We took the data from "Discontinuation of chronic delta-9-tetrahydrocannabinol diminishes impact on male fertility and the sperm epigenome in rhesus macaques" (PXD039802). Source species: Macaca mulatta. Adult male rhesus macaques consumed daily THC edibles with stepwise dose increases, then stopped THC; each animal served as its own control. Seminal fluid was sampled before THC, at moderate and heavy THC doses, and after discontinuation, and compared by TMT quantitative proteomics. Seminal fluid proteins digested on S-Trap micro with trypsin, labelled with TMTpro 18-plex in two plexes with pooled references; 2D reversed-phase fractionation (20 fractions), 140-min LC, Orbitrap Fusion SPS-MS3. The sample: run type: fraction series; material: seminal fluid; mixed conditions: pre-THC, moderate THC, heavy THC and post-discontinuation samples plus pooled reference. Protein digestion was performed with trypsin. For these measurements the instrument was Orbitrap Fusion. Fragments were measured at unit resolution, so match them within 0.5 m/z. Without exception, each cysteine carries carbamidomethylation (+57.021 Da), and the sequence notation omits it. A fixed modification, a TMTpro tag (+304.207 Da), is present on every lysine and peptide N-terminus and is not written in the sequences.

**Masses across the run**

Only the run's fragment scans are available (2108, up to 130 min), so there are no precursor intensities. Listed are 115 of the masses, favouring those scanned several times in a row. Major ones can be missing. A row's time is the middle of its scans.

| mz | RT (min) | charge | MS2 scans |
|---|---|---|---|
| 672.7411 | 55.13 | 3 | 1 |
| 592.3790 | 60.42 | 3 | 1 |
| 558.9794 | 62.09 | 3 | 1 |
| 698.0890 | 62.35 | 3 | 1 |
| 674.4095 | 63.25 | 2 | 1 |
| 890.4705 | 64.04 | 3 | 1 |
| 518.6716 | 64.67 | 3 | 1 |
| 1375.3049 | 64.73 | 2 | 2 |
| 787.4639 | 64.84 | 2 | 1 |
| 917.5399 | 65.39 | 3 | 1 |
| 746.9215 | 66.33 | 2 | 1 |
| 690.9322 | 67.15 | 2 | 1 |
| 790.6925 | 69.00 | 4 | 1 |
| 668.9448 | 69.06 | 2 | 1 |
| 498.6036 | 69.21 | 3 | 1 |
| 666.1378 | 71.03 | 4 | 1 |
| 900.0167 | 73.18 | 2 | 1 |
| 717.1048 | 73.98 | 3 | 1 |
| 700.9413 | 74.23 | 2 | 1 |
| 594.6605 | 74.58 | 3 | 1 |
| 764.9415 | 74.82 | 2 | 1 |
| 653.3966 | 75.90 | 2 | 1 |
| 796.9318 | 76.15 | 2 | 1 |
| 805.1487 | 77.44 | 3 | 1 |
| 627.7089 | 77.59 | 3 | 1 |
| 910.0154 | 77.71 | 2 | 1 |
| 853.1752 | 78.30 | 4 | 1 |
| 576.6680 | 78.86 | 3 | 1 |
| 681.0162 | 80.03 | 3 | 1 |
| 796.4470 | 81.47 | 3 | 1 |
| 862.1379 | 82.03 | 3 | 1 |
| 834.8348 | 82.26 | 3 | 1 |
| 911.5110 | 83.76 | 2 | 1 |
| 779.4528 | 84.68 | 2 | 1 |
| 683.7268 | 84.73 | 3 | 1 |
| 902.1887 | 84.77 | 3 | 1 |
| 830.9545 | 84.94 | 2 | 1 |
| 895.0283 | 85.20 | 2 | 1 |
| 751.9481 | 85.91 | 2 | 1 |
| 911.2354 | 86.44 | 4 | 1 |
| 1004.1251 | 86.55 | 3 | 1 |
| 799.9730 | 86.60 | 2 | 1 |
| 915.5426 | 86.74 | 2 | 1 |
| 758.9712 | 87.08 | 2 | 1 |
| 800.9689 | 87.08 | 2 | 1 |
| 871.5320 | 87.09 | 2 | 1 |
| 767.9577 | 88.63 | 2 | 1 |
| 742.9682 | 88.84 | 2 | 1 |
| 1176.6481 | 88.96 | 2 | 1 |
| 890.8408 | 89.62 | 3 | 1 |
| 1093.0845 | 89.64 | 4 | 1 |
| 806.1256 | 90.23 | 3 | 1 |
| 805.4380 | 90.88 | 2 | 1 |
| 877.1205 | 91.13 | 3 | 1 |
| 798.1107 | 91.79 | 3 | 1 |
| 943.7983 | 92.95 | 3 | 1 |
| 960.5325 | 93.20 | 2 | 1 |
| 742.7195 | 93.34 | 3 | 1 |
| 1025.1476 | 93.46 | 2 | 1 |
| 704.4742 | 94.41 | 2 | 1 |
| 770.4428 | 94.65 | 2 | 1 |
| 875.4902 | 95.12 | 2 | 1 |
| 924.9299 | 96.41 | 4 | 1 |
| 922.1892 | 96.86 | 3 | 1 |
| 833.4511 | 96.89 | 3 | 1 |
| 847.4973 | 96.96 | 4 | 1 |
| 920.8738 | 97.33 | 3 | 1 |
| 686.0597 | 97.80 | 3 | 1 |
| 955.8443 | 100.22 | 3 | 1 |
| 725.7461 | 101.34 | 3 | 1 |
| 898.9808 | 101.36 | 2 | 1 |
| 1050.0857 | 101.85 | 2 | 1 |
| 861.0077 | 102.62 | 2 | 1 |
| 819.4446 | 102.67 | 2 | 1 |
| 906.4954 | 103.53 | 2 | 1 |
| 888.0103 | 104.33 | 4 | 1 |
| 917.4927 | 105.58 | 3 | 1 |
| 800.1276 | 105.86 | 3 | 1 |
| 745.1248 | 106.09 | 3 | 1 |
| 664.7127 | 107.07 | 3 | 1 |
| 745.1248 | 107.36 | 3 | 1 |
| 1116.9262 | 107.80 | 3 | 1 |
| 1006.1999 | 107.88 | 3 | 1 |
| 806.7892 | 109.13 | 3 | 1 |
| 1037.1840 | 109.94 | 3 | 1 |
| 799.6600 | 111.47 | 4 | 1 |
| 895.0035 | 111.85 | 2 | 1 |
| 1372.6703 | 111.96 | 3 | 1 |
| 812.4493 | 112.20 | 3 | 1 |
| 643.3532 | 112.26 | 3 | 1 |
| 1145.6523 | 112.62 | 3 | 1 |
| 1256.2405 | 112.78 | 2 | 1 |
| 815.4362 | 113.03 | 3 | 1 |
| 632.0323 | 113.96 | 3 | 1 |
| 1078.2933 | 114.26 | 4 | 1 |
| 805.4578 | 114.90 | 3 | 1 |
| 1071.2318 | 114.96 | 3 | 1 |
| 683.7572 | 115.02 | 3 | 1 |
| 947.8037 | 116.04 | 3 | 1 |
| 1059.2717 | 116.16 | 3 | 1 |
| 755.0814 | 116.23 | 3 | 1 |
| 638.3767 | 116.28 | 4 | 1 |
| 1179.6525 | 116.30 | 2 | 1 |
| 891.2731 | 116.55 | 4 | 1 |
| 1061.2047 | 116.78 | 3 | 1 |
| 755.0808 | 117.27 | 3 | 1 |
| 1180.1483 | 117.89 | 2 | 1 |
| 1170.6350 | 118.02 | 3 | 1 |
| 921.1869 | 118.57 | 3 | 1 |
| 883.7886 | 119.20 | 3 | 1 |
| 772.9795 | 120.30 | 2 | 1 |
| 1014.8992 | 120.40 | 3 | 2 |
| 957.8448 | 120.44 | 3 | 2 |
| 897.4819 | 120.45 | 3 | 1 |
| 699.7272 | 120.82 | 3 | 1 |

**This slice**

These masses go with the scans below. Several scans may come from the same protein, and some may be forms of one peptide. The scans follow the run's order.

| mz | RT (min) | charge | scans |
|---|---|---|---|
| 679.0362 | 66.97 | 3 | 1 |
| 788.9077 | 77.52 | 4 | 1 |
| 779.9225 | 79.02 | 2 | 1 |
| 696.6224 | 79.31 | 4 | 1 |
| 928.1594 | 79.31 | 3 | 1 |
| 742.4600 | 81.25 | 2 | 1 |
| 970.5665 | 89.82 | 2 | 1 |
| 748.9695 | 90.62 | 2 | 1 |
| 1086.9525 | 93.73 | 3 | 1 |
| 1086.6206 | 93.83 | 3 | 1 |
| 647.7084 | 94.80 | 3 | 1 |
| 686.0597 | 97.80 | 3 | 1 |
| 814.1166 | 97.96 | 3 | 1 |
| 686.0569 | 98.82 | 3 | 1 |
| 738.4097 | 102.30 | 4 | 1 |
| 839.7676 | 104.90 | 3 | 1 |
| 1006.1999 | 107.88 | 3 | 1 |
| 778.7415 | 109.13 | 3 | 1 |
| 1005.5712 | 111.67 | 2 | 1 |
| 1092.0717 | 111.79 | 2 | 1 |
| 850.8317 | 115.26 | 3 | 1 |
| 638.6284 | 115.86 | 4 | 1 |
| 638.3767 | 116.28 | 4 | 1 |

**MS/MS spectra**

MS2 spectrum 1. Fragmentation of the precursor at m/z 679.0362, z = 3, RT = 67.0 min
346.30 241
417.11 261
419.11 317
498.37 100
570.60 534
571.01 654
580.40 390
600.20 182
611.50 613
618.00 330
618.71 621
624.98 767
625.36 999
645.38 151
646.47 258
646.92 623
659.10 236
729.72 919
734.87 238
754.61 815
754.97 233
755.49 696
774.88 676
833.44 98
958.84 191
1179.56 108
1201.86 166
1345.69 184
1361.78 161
Proposed peptide: none found

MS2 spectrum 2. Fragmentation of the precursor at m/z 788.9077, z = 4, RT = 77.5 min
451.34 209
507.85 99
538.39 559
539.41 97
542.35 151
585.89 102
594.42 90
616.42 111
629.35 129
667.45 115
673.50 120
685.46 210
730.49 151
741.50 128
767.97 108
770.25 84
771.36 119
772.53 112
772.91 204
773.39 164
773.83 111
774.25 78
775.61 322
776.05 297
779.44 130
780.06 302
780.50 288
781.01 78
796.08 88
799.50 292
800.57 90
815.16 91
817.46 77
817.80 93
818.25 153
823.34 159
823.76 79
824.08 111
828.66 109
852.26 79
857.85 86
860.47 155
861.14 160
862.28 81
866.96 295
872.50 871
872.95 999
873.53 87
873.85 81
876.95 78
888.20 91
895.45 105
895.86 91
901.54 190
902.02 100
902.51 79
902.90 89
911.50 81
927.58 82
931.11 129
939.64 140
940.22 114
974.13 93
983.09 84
Proposed peptide: FAAFGESSSSGTEMNNKNFSK
Match confidence: very strong, 99%
From: Tubulin polymerization promoting protein family member 2 (TPPP2, F7GL65)
Annotation:
| m/z | ion |
|---|---|
| 451.34 | y1 |
| 538.39 | y2 |
| 539.41 | y2 isotope |
| 594.42 | b3 |
| 685.46 | y3 |
| 741.50 | b4 |
| 780.50 | b5-H2O |
| 799.50 | y4 |
| 800.57 | y4 isotope |
| 927.58 | b6 |
| 939.64 | y11 2+ |
| 983.09 | y12 2+ |

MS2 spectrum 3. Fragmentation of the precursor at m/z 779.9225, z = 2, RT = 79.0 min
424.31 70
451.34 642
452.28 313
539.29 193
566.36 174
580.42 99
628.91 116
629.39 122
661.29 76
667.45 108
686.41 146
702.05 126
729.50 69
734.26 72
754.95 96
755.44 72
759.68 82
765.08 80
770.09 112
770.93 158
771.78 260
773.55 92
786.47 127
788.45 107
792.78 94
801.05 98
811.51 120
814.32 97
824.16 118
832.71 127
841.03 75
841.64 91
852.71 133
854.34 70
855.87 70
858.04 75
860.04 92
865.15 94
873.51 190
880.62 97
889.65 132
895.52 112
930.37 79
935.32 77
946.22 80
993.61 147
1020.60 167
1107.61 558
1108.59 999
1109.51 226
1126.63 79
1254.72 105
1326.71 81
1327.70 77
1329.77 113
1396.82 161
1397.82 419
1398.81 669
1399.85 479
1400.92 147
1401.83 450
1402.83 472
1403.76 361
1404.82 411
Proposed peptide: FSFSGYDK
Match confidence: very strong, 99%
From: Carbonic anhydrase (CA4, F6PNY6)
Annotation:
| m/z | ion |
|---|---|
| 424.31 | a1 |
| 451.34 | y1 |
| 539.29 | b2 |
| 566.36 | y2 |
| 686.41 | b3 |
| 729.50 | y3 |
| 755.44 | b4-H2O |
| 770.93 | precursor-H2O 2+ |
| 773.55 | b4 |
| 786.47 | y4 |
| 873.51 | y5 |
| 993.61 | b6 |
| 1020.60 | y6 |
| 1107.61 | y7 |
| 1108.59 | b7 |
| 1109.51 | b7 isotope |

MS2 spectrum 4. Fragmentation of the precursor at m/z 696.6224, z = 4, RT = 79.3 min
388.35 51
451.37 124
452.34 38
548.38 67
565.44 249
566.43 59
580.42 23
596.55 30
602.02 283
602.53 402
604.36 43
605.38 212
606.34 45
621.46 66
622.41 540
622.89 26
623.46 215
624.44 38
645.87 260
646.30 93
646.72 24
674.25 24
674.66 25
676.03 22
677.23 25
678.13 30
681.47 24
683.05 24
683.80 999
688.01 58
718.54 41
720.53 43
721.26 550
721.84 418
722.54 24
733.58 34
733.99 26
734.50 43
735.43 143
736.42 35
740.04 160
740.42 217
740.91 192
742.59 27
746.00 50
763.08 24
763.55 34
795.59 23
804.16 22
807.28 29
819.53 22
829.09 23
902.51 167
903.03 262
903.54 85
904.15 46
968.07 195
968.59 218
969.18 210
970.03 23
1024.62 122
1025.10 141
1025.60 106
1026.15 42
Proposed peptide: QTWTVQNNGHSVM(ox)MLLGNK selected as M+1
Match confidence: weak, 50%
Other possibilities: QTWTVQNN(deam)GHSVM(ox)MLLGNK, very weak, 25%; QTWTVQNNGHSVMM(ox)LLGNK selected as M+1, very weak, 15%
From: Carbonic anhydrase (CA4, F6PNY6)
Annotation (top candidate):
| m/z | ion |
|---|---|
| 451.37 | y1 |
| 452.34 | y1 isotope |
| 565.44 | y2 |
| 566.43 | y2 isotope |
| 605.38 | y3-NH3 |
| 606.34 | y3-NH3 isotope |
| 622.41 | y3 |
| 720.53 | b3 |
| 735.43 | y4 |
| 736.42 | y4 isotope |
| 829.09 | b12 2+ |
| 902.51 | b13 2+ or b5-H2O |
| 968.07 | b14 2+ |
| 1024.62 | b15 2+ |

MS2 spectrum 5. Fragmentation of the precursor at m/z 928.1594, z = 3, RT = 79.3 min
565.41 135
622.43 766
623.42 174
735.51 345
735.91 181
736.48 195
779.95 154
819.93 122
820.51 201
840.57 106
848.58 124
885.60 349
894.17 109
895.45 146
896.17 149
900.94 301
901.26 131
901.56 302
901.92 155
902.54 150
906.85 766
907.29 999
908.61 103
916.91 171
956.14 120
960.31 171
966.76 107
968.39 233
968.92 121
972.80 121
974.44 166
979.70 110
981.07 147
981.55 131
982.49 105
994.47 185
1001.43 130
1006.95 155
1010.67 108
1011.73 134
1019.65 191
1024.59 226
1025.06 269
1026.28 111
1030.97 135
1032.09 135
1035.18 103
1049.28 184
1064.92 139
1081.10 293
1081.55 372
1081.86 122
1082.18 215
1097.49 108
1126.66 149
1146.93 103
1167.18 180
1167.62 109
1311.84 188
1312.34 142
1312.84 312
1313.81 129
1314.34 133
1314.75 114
Proposed peptide: QTWTVQNNGHSVM(ox)MLLGNK
Match confidence: moderate, 80%
Other possibilities: QTWTVQNNGHSVMM(ox)LLGNK, very weak, 15%
Same sequence; the site is what is uncertain.
From: Carbonic anhydrase (CA4, F6PNY6)
Annotation (top candidate):
| m/z | ion |
|---|---|
| 565.41 | y2 |
| 622.43 | y3 |
| 623.42 | y3 isotope |
| 735.51 | y4 |
| 735.91 | b10 2+ |
| 848.58 | y5 |
| 979.70 | y6 |
| 981.55 | y15 2+ |
| 1024.59 | b15 2+ |
| 1081.10 | b16 2+ |
| 1126.66 | y7 |
| 1312.84 | y9 |
| 1313.81 | y9 isotope |

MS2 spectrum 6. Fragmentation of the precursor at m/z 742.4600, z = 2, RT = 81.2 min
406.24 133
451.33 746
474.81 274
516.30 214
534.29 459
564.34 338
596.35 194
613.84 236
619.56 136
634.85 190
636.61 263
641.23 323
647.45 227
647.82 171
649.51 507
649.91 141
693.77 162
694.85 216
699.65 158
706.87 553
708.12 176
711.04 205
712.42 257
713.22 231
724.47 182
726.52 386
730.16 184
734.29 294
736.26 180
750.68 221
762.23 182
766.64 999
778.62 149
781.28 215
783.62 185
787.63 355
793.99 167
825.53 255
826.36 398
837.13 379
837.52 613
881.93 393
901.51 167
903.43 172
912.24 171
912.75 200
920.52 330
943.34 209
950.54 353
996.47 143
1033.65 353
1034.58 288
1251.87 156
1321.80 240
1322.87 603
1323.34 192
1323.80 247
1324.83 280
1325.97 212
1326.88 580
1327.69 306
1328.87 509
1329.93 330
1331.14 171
Proposed peptide: TQLSWLK
Match confidence: very strong, 99%
From: Tartrate-resistant acid phosphatase type 5 (ACP5, F7GXT7)
Annotation:
| m/z | ion |
|---|---|
| 406.24 | b1 |
| 451.33 | y1 |
| 516.30 | b2-H2O |
| 534.29 | b2 |
| 564.34 | y2 |
| 647.45 | b3 |
| 837.52 | y4 |
| 903.43 | b5-NH3 |
| 920.52 | b5 |
| 950.54 | y5 |
| 1033.65 | b6 |
| 1034.58 | b6 isotope |

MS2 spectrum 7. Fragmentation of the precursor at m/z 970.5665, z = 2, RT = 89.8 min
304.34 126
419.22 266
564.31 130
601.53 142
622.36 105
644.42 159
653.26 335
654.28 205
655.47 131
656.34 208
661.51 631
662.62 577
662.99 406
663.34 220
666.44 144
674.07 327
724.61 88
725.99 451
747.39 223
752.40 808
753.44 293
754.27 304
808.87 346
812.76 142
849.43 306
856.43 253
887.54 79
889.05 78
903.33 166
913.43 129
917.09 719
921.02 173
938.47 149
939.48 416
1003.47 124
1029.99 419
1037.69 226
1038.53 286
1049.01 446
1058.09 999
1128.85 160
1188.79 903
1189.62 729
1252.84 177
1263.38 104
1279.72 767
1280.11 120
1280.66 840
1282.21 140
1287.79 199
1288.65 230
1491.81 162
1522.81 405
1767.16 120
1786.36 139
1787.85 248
Proposed peptide: NAYVWVQNPLK
Match confidence: very strong, 99%
From: Epididymal protein 3B (EDDM3B, F7G6N7)
Annotation:
| m/z | ion |
|---|---|
| 419.22 | b1 |
| 564.31 | y2 |
| 644.42 | y3-NH3 or y8 2+ |
| 653.26 | b3 |
| 661.51 | y3 |
| 725.99 | y9 2+ |
| 752.40 | b4 |
| 753.44 | b4 isotope |
| 938.47 | b5 |
| 1037.69 | b6 |
| 1188.79 | y7 |
| 1189.62 | y7 isotope |
| 1279.72 | b8 |
| 1287.79 | y8 |

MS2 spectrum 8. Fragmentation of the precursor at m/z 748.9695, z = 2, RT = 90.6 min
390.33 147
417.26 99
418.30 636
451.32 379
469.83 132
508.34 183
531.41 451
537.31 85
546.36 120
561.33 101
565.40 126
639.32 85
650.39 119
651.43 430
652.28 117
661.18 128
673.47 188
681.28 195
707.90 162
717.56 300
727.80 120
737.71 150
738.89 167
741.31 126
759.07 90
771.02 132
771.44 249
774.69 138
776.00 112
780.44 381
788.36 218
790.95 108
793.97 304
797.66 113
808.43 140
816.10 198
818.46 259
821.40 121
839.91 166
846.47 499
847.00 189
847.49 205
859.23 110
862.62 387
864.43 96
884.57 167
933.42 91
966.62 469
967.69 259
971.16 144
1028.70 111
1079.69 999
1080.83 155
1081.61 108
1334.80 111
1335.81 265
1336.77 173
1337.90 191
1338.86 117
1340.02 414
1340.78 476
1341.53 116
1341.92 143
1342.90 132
Proposed peptide: IIWESIK
Match confidence: very strong, 98%
From: Isocitrate dehydrogenase [NADP] (IDH1, F7GN57)
Annotation:
| m/z | ion |
|---|---|
| 390.33 | a1 |
| 418.30 | b1 |
| 451.32 | y1 |
| 531.41 | b2 |
| 546.36 | y2-H2O |
| 651.43 | y3 |
| 652.28 | y3 isotope |
| 717.56 | b3 |
| 780.44 | y4 |
| 846.47 | b4 |
| 933.42 | b5 |
| 966.62 | y5 |
| 967.69 | y5 isotope |
| 1028.70 | b6-H2O |
| 1079.69 | y6 |
| 1080.83 | y6 isotope |

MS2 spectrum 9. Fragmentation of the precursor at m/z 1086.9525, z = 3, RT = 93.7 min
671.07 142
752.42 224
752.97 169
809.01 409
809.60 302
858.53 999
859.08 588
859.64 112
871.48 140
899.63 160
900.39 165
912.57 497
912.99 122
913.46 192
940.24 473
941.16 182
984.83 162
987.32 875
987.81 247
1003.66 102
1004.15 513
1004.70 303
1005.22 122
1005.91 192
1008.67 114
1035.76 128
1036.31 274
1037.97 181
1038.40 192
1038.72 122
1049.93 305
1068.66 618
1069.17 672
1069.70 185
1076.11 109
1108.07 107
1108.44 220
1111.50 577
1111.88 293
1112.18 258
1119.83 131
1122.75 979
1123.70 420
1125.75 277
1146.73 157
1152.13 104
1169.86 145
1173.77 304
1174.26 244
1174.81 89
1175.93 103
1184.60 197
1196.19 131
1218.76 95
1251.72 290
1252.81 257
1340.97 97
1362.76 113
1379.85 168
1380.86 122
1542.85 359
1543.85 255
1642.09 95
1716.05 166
Proposed peptide: KLAQQYYLVYQEPIPTAQLVQR selected as M+1
Match confidence: moderate, 75%
Other possibilities: KLAQQYYLVYQ(deam)EPIPTAQLVQR, very weak, 5%
Either deamidation, or the instrument picked a heavier isotope.
From: Proteasome subunit alpha type (PSMA2, A0A1D5QZ56), if the peptide is right
Annotation (top candidate):
| m/z | ion |
|---|---|
| 671.07 | b6 2+ |
| 752.42 | b7 2+ |
| 809.01 | b8 2+ |
| 858.53 | b9 2+ |
| 912.57 | y8 |
| 940.24 | b10 2+ |
| 1004.15 | b11 2+ |
| 1068.66 | b12 2+ |
| 1122.75 | y10 |
| 1123.70 | y10 isotope |
| 1173.77 | b14 2+ |
| 1251.72 | y11 |
| 1252.81 | y11 isotope |
| 1340.97 | b6 |
| 1362.76 | y12-NH3 |
| 1379.85 | y12 |
| 1380.86 | y12 isotope |
| 1542.85 | y13 |
| 1543.85 | y13 isotope |
| 1716.05 | b9 |

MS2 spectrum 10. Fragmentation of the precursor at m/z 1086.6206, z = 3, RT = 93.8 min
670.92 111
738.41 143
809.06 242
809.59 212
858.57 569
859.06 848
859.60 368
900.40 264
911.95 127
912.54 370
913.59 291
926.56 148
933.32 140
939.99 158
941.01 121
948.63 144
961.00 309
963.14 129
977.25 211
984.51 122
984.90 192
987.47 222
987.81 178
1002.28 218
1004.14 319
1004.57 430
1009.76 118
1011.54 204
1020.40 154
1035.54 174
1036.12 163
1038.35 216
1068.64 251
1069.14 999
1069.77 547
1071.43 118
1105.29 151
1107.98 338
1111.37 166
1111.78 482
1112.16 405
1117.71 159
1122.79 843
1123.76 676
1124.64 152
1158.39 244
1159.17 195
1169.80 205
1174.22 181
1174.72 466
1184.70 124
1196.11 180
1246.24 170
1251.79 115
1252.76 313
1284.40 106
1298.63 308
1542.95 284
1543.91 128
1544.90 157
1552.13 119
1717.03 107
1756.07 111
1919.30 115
Proposed peptide: KLAQQYYLVYQEPIPTAQLVQR
Match confidence: strong, 90%
From: Proteasome subunit alpha type (PSMA2, A0A1D5QZ56)
Annotation:
| m/z | ion |
|---|---|
| 670.92 | b6 2+ |
| 809.06 | b8 2+ |
| 858.57 | b9 2+ |
| 912.54 | y8 |
| 1004.57 | b11 2+ |
| 1068.64 | b12 2+ |
| 1105.29 | y18 2+ |
| 1122.79 | y10 |
| 1123.76 | y10 isotope |
| 1251.79 | y11 |
| 1542.95 | y13 |
| 1543.91 | y13 isotope |

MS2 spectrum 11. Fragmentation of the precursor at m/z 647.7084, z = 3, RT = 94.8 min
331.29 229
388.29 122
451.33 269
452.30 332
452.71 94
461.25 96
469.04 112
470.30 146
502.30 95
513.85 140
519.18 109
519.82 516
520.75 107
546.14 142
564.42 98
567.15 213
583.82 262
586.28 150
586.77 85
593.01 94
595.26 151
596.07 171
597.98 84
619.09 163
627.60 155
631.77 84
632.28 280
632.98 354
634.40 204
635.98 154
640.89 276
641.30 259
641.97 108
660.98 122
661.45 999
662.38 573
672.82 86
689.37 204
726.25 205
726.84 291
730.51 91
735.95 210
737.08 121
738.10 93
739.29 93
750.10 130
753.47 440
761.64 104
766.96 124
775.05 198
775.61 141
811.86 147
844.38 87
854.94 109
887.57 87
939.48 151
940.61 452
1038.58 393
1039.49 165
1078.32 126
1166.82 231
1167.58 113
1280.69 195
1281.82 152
Relative to scan 7, the neutral mass is about 0.98 Da heavier. The peaks in common include scan 7's y2, y3 and y9 2+.
Proposed peptide: N(deam)AYVWVQNPLK
Match confidence: strong, 95%
From: Epididymal protein 3B (EDDM3B, F7G6N7)
Annotation:
| m/z | ion |
|---|---|
| 331.29 | y3 2+ |
| 388.29 | y4 2+ |
| 451.33 | y1 |
| 452.30 | y5 2+ |
| 461.25 | b5-H2O 2+ |
| 470.30 | b5 2+ |
| 502.30 | y6 2+ |
| 519.82 | b6 2+ |
| 564.42 | y2 |
| 583.82 | b7 2+ |
| 640.89 | b8 2+ |
| 661.45 | y3 |
| 689.37 | b9 2+ |
| 726.25 | y9 2+ |
| 753.47 | b4 |
| 761.64 | y10 2+ |
| 775.61 | y4 |
| 939.48 | b5 |
| 1038.58 | b6 |
| 1039.49 | b6 isotope |
| 1280.69 | b8 |
| 1281.82 | b8 isotope |

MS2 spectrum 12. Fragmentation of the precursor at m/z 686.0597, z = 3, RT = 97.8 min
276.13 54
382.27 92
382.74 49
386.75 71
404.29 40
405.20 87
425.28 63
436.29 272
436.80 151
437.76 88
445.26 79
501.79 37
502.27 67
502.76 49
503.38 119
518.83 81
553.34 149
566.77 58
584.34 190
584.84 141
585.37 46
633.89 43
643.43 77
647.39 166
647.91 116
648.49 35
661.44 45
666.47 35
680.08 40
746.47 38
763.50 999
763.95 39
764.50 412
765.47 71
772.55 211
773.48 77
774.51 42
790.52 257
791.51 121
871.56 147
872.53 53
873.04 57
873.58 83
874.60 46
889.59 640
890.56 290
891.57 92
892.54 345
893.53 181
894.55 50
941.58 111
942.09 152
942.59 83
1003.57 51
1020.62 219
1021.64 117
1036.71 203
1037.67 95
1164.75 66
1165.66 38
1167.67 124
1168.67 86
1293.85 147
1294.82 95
Proposed peptide: VVWTVFQEPIQLHR
Match confidence: very strong, 99%
From: Carbonic anhydrase (CA4, F6PNY6)
Annotation:
| m/z | ion |
|---|---|
| 382.27 | y6 2+ |
| 404.29 | b1 |
| 425.28 | y3 |
| 501.79 | y8-H2O 2+ |
| 503.38 | b2 |
| 518.83 | y12 3+ or b6 2+ |
| 553.34 | y4 |
| 584.34 | y9 2+ |
| 633.89 | y10 2+ |
| 647.39 | b8 2+ |
| 661.44 | a3 |
| 666.47 | y5 |
| 746.47 | y6-NH3 |
| 763.50 | y6 |
| 772.55 | b4-H2O |
| 773.48 | b4-H2O isotope |
| 790.52 | b4 |
| 791.51 | b4 isotope |
| 871.56 | b5-H2O |
| 872.53 | b5-H2O isotope |
| 873.04 | b12 2+ |
| 889.59 | b5 |
| 890.56 | b5 isotope |
| 892.54 | y7 |
| 893.53 | y7 isotope |
| 941.58 | b13 2+ |
| 1003.57 | y8-NH3 |
| 1020.62 | y8 |
| 1021.64 | y8 isotope |
| 1036.71 | b6 |
| 1037.67 | b6 isotope |
| 1164.75 | b7 |
| 1165.66 | b7 isotope |
| 1167.67 | y9 |
| 1168.67 | y9 isotope |
| 1293.85 | b8 |
| 1294.82 | b8 isotope |

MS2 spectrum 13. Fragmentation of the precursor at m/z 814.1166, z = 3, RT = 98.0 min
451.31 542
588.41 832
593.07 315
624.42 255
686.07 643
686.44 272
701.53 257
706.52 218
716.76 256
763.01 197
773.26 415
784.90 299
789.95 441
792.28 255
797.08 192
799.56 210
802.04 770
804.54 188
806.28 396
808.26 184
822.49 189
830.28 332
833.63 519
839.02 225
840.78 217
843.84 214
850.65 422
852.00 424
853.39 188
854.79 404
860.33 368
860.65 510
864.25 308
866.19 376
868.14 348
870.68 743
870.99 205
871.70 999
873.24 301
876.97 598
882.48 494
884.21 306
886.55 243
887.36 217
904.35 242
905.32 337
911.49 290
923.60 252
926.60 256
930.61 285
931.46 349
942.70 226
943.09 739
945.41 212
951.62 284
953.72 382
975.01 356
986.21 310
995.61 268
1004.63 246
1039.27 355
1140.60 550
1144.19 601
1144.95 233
Proposed peptide: GYVLITCAWQNEIHK
Match confidence: strong, 90%
From: Inactive ribonuclease-like protein 9 (RNASE9, Q7YRH3)
Annotation:
| m/z | ion |
|---|---|
| 451.31 | y1 |
| 588.41 | y2 |
| 624.42 | b3 |
| 701.53 | y3 |
| 797.08 | b11-H2O 2+ |
| 806.28 | b11 2+ |
| 808.26 | precursor-H2O 3+ |
| 850.65 | b5 |
| 870.68 | b12 2+ |
| 923.60 | a6 |
| 926.60 | y5-H2O |
| 951.62 | b6 |
| 995.61 | b14 2+ |

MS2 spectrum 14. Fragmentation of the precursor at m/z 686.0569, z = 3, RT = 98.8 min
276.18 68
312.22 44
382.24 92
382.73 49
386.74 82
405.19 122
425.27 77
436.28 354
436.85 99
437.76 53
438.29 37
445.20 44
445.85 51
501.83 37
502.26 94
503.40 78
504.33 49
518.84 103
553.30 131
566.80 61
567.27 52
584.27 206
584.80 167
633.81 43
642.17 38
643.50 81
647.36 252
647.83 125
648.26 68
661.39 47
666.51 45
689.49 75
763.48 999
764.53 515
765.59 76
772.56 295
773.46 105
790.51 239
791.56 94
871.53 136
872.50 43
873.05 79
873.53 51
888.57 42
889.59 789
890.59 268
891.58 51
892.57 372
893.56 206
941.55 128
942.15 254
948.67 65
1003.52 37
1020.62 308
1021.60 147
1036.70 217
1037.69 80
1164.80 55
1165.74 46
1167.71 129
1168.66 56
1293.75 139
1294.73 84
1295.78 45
Same precursor as scan 12. Recurring here: that scan's y5, y6, y6 2+, y7, y8, y9, y9 2+ and y10 2+.
Proposed peptide: VVWTVFQEPIQLHR
Match confidence: very strong, 99%
From: Carbonic anhydrase (CA4, F6PNY6)
Annotation:
| m/z | ion |
|---|---|
| 312.22 | y2 |
| 382.24 | y6 2+ |
| 425.27 | y3 |
| 501.83 | y8-H2O 2+ |
| 503.40 | b2 |
| 518.84 | y12 3+ or b6 2+ |
| 553.30 | y4 |
| 584.27 | y9 2+ |
| 633.81 | y10 2+ |
| 647.36 | b8 2+ |
| 661.39 | a3 |
| 666.51 | y5 |
| 689.49 | b3 |
| 763.48 | y6 |
| 764.53 | y6 isotope |
| 772.56 | b4-H2O |
| 773.46 | b4-H2O isotope |
| 790.51 | b4 |
| 791.56 | b4 isotope |
| 871.53 | b5-H2O |
| 872.50 | b5-H2O isotope |
| 873.05 | b12 2+ |
| 889.59 | b5 |
| 890.59 | b5 isotope |
| 892.57 | y7 |
| 893.56 | y7 isotope |
| 941.55 | b13 2+ |
| 1020.62 | y8 |
| 1021.60 | y8 isotope |
| 1036.70 | b6 |
| 1037.69 | b6 isotope |
| 1164.80 | b7 |
| 1165.74 | b7 isotope |
| 1167.71 | y9 |
| 1168.66 | y9 isotope |
| 1293.75 | b8 |
| 1294.73 | b8 isotope |

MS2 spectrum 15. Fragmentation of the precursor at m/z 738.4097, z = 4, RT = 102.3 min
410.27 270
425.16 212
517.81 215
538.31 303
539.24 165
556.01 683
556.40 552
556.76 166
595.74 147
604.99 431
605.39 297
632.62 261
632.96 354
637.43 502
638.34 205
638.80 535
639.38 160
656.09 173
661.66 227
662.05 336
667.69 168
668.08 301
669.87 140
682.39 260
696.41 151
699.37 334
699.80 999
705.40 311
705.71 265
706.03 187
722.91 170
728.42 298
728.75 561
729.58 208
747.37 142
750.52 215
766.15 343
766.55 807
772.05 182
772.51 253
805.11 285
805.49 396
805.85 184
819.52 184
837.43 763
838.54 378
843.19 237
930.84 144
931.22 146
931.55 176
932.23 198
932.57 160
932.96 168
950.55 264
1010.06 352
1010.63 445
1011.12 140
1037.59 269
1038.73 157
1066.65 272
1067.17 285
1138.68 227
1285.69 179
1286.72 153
Proposed peptide: EFTHLGKEDFTSLSLVLYSR
Match confidence: very strong, 99%
From: Vitamin D-binding protein (GC, F6WR51)
Annotation:
| m/z | ion |
|---|---|
| 410.27 | b4 2+ |
| 425.16 | y3 |
| 538.31 | y4 |
| 637.43 | y5 |
| 638.34 | y5 isotope |
| 638.80 | b11 3+ |
| 682.39 | b3 |
| 750.52 | y6 |
| 805.49 | b16 3+ |
| 819.52 | b4 or y7-H2O |
| 837.43 | y7 |
| 838.54 | y7 isotope |
| 950.55 | y8 |
| 1010.06 | y15 2+ |
| 1037.59 | y9 |
| 1038.73 | y9 isotope |
| 1066.65 | y16 2+ |
| 1138.68 | y10 |
| 1285.69 | y11 |
| 1286.72 | y11 isotope |

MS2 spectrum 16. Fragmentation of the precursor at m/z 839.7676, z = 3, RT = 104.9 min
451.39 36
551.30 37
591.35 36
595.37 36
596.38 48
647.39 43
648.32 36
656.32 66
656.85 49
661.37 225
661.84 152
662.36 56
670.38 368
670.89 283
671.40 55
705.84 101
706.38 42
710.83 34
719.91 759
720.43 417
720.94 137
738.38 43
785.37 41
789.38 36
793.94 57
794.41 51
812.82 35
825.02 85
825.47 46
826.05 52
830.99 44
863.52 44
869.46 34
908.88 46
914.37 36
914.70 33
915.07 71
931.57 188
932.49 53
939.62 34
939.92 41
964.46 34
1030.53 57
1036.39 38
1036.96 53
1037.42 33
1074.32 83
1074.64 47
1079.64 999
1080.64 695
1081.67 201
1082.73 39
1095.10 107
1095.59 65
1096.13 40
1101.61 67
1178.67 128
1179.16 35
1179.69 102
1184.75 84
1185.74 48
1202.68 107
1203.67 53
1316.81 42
Proposed peptide: YSNFDVATHVPLMFYVPGR
Match confidence: very strong, 99%
From: Iduronate 2-sulfatase (IDS, H9FTX2)
Annotation:
| m/z | ion |
|---|---|
| 591.35 | y5 |
| 661.37 | b9-H2O 2+ |
| 670.38 | b9 2+ |
| 719.91 | b10 2+ |
| 738.38 | y6 |
| 793.94 | y14 2+ |
| 825.02 | b12 2+ |
| 869.46 | y7 |
| 931.57 | b5 |
| 932.49 | b5 isotope |
| 1030.53 | b6 |
| 1079.64 | y9 |
| 1080.64 | y9 isotope |
| 1095.10 | b16 2+ |
| 1101.61 | b7 |
| 1178.67 | y10 |
| 1202.68 | b8 |
| 1203.67 | b8 isotope |

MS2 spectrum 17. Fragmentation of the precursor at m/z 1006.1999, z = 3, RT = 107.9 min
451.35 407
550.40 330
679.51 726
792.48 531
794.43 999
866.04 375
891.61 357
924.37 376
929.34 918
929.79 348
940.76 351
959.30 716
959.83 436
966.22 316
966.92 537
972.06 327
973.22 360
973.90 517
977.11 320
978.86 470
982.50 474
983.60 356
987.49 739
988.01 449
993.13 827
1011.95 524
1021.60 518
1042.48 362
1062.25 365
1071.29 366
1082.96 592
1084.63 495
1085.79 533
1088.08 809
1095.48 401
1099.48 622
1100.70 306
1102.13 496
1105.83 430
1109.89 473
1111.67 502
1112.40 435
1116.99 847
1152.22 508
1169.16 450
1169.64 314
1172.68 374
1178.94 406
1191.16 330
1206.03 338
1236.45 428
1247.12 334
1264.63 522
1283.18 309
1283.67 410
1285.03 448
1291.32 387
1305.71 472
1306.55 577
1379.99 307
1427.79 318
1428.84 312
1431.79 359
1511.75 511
Proposed peptide: MTAWPYLTQDGSGNFLHIEVK selected as M+1
Match confidence: strong, 85%
From: Complement C3 (LOC714514, A0A5F7ZKP5)
Annotation:
| m/z | ion |
|---|---|
| 451.35 | y1 |
| 550.40 | y2 |
| 679.51 | y3 |
| 792.48 | y4 |
| 794.43 | b4 |
| 987.49 | b15 2+ |
| 1111.67 | y17 2+ |
| 1169.16 | b18 2+ |
| 1283.18 | b20 2+ |
| 1511.75 | b10 |

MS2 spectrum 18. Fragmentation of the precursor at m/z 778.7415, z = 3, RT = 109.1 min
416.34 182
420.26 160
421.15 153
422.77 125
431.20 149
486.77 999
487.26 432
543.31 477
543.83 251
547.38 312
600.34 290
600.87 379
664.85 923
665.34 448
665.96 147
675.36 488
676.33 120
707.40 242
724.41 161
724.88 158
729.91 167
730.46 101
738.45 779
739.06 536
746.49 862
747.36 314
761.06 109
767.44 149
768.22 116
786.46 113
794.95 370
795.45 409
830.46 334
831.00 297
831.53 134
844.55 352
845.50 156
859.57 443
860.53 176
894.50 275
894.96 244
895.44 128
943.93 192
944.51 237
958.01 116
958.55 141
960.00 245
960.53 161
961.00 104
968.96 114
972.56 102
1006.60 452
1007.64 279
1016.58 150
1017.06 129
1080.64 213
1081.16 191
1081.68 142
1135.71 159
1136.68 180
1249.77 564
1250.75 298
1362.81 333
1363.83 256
Proposed peptide: DLSSHQLNEFLAQMLQR
Match confidence: very strong, 99%
From: Leukotriene A(4) hydrolase (LTA4H, I0FLC3)
Annotation:
| m/z | ion |
|---|---|
| 416.34 | y3 |
| 420.26 | b1 |
| 422.77 | b5 2+ |
| 486.77 | b6 2+ |
| 543.31 | b7 2+ or y13 3+ |
| 547.38 | y4 |
| 600.34 | b8 2+ |
| 664.85 | b9 2+ |
| 675.36 | y5 |
| 676.33 | y5 isotope |
| 707.40 | b4 |
| 738.45 | b10 2+ |
| 746.49 | y6 |
| 747.36 | y6 isotope |
| 794.95 | b11 2+ |
| 830.46 | b12 2+ |
| 844.55 | b5 |
| 845.50 | b5 isotope |
| 859.57 | y7 |
| 860.53 | y7 isotope |
| 894.50 | b13 2+ |
| 958.01 | y16 2+ |
| 960.00 | b14 2+ |
| 972.56 | b6 |
| 1006.60 | y8 |
| 1007.64 | y8 isotope |
| 1016.58 | b15 2+ |
| 1080.64 | b16 2+ |
| 1135.71 | y9 |
| 1249.77 | y10 |
| 1250.75 | y10 isotope |
| 1362.81 | y11 |
| 1363.83 | y11 isotope |

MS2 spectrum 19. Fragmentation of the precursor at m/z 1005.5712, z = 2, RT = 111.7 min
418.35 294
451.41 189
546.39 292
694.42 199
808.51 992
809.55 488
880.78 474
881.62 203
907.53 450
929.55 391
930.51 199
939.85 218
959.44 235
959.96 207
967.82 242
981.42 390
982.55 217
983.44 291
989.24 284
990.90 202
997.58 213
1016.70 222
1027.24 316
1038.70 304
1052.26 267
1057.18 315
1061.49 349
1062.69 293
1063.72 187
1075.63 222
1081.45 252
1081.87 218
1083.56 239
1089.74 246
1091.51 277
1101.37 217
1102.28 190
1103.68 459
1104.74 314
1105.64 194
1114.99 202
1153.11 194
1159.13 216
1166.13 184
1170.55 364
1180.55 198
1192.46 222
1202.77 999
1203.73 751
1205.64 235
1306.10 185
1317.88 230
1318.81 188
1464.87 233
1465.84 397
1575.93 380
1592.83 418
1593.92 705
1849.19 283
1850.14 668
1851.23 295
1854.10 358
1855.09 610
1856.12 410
Proposed peptide: LQFDVSSPNGILLFR
Match confidence: very strong, 99%
From: Exportin 7 (XPO7, F6RT93)
Annotation:
| m/z | ion |
|---|---|
| 418.35 | b1 |
| 546.39 | b2 |
| 808.51 | b4 |
| 809.55 | b4 isotope |
| 907.53 | b5 |
| 929.55 | y8 |
| 930.51 | y8 isotope |
| 1016.70 | y9 |
| 1103.68 | y10 |
| 1104.74 | y10 isotope |
| 1202.77 | y11 |
| 1203.73 | y11 isotope |
| 1317.88 | y12 |
| 1318.81 | y12 isotope |
| 1464.87 | y13 |
| 1575.93 | b12 |
| 1592.83 | y14 |

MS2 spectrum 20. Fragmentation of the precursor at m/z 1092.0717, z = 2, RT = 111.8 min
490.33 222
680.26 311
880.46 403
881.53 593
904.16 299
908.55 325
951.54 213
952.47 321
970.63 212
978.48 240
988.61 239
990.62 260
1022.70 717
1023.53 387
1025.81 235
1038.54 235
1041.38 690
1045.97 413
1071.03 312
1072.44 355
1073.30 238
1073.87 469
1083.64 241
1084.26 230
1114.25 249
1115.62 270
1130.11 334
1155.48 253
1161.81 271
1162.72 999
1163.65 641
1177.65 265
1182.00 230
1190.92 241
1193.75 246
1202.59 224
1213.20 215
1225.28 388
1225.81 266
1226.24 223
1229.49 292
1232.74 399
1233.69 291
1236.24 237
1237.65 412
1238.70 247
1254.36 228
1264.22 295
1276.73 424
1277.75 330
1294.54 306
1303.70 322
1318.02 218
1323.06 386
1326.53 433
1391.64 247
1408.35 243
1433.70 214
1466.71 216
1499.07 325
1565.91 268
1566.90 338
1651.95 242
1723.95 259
Proposed peptide: GQETSTNPIASIFAWTR
Match confidence: strong, 90%
From: Isocitrate dehydrogenase [NADP] (IDH1, F7GN57)
Annotation:
| m/z | ion |
|---|---|
| 490.33 | b2 |
| 680.26 | y5 |
| 880.46 | y7 |
| 908.55 | b6 |
| 951.54 | y8 |
| 1022.70 | b7 |
| 1023.53 | b7 isotope |
| 1161.81 | y10 |
| 1232.74 | b9 |
| 1233.69 | b9 isotope |
| 1303.70 | b10 |

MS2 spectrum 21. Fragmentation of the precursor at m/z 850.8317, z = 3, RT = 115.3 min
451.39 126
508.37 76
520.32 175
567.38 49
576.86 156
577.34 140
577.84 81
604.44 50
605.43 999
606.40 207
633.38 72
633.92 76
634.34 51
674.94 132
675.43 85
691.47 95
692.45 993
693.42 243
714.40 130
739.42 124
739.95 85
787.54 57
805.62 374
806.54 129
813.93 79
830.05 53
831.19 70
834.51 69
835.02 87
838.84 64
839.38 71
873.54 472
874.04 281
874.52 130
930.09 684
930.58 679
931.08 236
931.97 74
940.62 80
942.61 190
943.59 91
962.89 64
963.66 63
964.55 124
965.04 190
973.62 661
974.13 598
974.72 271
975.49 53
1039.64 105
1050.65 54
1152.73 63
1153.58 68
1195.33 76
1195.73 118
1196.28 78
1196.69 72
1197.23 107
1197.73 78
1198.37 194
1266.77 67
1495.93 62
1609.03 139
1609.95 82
Proposed peptide: YVFPEVLLTEIHLSPGK
Match confidence: very strong, 99%
From: Vanin 2 (VNN2, A0A5F7ZPM4)
Annotation:
| m/z | ion |
|---|---|
| 451.39 | y1 |
| 508.37 | y2 |
| 520.32 | b6 2+ |
| 567.38 | b2 |
| 576.86 | b7 2+ |
| 605.43 | y3 |
| 606.40 | y3 isotope |
| 633.38 | b8 2+ |
| 674.94 | b9-H2O 2+ |
| 692.45 | y4 |
| 693.42 | y4 isotope |
| 714.40 | b3 |
| 739.42 | b10-H2O 2+ |
| 787.54 | y5-H2O |
| 805.62 | y5 |
| 806.54 | y5 isotope |
| 873.54 | b12 2+ |
| 930.09 | b13 2+ |
| 940.62 | b5 |
| 942.61 | y6 |
| 943.59 | y6 isotope |
| 964.55 | b14-H2O 2+ |
| 973.62 | b14 2+ |
| 1039.64 | b6 |
| 1050.65 | b16 2+ |
| 1152.73 | b7 |
| 1495.93 | b10 |
| 1609.03 | b11 |
| 1609.95 | b11 isotope |

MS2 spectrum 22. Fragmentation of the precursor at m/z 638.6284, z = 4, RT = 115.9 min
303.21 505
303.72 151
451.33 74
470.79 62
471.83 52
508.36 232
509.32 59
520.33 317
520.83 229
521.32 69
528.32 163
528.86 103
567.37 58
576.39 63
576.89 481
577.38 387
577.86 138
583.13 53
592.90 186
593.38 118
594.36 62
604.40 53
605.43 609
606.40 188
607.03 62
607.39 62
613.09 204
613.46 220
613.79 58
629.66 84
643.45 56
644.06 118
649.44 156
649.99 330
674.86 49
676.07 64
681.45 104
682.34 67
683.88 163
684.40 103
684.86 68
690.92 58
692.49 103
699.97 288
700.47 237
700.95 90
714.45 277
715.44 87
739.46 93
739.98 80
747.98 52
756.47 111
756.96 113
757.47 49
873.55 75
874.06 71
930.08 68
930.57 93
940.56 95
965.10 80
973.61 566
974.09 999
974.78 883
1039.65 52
Proposed peptide: YVFPEVLLTEIHLSPGK selected as M+1
Match confidence: very strong, 99%
From: Vanin 2 (VNN2, A0A5F7ZPM4)
Annotation:
| m/z | ion |
|---|---|
| 303.21 | y3 2+ |
| 451.33 | y1 |
| 508.36 | y2 |
| 509.32 | y2 isotope |
| 520.33 | b6 2+ |
| 528.32 | y7 2+ |
| 567.37 | b2 |
| 576.89 | b7 2+ |
| 592.90 | y8 2+ |
| 605.43 | y3 |
| 606.40 | y3 isotope |
| 643.45 | y9 2+ |
| 683.88 | b9 2+ |
| 692.49 | y4 |
| 699.97 | y10 2+ |
| 714.45 | b3 |
| 715.44 | b3 isotope |
| 739.46 | b10-H2O 2+ |
| 756.47 | y11 2+ |
| 873.55 | b12 2+ |
| 930.08 | b13 2+ |
| 940.56 | b5 |
| 973.61 | b14 2+ |
| 1039.65 | b6 |

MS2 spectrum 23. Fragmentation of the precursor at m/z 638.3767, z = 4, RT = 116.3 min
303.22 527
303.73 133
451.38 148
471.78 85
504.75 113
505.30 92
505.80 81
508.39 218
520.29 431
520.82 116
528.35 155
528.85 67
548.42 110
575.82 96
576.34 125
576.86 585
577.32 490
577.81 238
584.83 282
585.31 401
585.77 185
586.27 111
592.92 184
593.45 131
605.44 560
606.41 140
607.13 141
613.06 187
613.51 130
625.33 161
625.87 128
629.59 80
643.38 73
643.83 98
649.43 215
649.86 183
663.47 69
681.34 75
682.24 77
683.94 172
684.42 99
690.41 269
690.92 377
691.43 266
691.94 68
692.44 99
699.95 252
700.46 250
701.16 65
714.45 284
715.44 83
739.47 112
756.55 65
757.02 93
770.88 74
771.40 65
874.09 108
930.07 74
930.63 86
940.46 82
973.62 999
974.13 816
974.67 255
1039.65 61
The same neutral mass as scan 21, in a different charge state. The peaks in common include scan 21's b6, b6 2+, b7 2+, b13 2+, b14 2+, y1, y2 and y3.
Proposed peptide: YVFPEVLLTEIHLSPGK
Match confidence: very strong, 99%
From: Vanin 2 (VNN2, A0A5F7ZPM4)
Annotation:
| m/z | ion |
|---|---|
| 303.22 | y3 2+ |
| 451.38 | y1 |
| 508.39 | y2 |
| 520.29 | b6 2+ |
| 576.86 | b7 2+ |
| 592.92 | y8 2+ |
| 605.44 | y3 |
| 606.41 | y3 isotope |
| 643.38 | y9 2+ |
| 683.94 | b9 2+ |
| 699.95 | y10 2+ |
| 714.45 | b3 |
| 715.44 | b3 isotope |
| 756.55 | y11 2+ |
| 930.07 | b13 2+ |
| 940.46 | b5 |
| 973.62 | b14 2+ |
| 1039.65 | b6 |

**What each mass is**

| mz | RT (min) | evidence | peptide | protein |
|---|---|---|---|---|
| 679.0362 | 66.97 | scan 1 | no label | - |
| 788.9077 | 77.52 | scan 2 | FAAFGESSSSGTEMNNKNFSK | TPPP2 |
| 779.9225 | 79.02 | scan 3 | FSFSGYDK | CA4 |
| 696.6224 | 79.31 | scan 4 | QTWTVQNNGHSVM(ox)MLLGNK selected as M+1 (modification uncertain) | CA4 |
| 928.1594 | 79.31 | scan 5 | QTWTVQNNGHSVM(ox)MLLGNK (site uncertain) | CA4 |
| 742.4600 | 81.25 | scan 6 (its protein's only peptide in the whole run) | TQLSWLK | ACP5 (rests on one peptide) |
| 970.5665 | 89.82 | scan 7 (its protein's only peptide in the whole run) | NAYVWVQNPLK | EDDM3B (rests on one peptide) |
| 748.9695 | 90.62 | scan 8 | IIWESIK | IDH1 |
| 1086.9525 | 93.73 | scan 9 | KLAQQYYLVYQEPIPTAQLVQR selected as M+1 (uncertain) | PSMA2, if the peptide is right |
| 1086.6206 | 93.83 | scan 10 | KLAQQYYLVYQEPIPTAQLVQR | PSMA2 |
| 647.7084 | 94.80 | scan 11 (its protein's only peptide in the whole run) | N(deam)AYVWVQNPLK | EDDM3B (rests on one peptide) |
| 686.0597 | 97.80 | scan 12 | VVWTVFQEPIQLHR | CA4 |
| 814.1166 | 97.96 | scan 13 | GYVLITCAWQNEIHK | RNASE9 |
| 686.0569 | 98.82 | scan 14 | VVWTVFQEPIQLHR | CA4 |
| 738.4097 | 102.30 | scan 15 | EFTHLGKEDFTSLSLVLYSR | Vitamin D-binding protein (F6WR51) |
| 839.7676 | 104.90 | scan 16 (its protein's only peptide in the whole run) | YSNFDVATHVPLMFYVPGR | IDS (rests on one peptide) |
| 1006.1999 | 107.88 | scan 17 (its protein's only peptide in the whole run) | MTAWPYLTQDGSGNFLHIEVK selected as M+1 | Complement C3 (A0A5F7ZKP5) (rests on one peptide) |
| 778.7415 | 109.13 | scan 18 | DLSSHQLNEFLAQMLQR | LTA4H |
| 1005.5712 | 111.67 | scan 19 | LQFDVSSPNGILLFR | XPO7 |
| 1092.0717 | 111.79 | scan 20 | GQETSTNPIASIFAWTR | IDH1 |
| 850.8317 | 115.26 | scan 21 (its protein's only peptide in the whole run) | YVFPEVLLTEIHLSPGK | VNN2 (rests on one peptide) |
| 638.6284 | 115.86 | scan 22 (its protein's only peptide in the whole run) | YVFPEVLLTEIHLSPGK selected as M+1 | VNN2 (rests on one peptide) |
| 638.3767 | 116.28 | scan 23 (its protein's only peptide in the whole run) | YVFPEVLLTEIHLSPGK | VNN2 (rests on one peptide) |

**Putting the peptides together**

- Scans 3, 4, 5, 12 and 14: 3 peptides of Carbonic anhydrase (CA4, F6PNY6). These scans cover residues 178-185, 187-205 and 392-405 of its 471 residues.
- Scans 8 and 20: 2 peptides of Isocitrate dehydrogenase [NADP] (IDH1, F7GN57). These scans cover residues 21-27 and 322-338 of its 414 residues.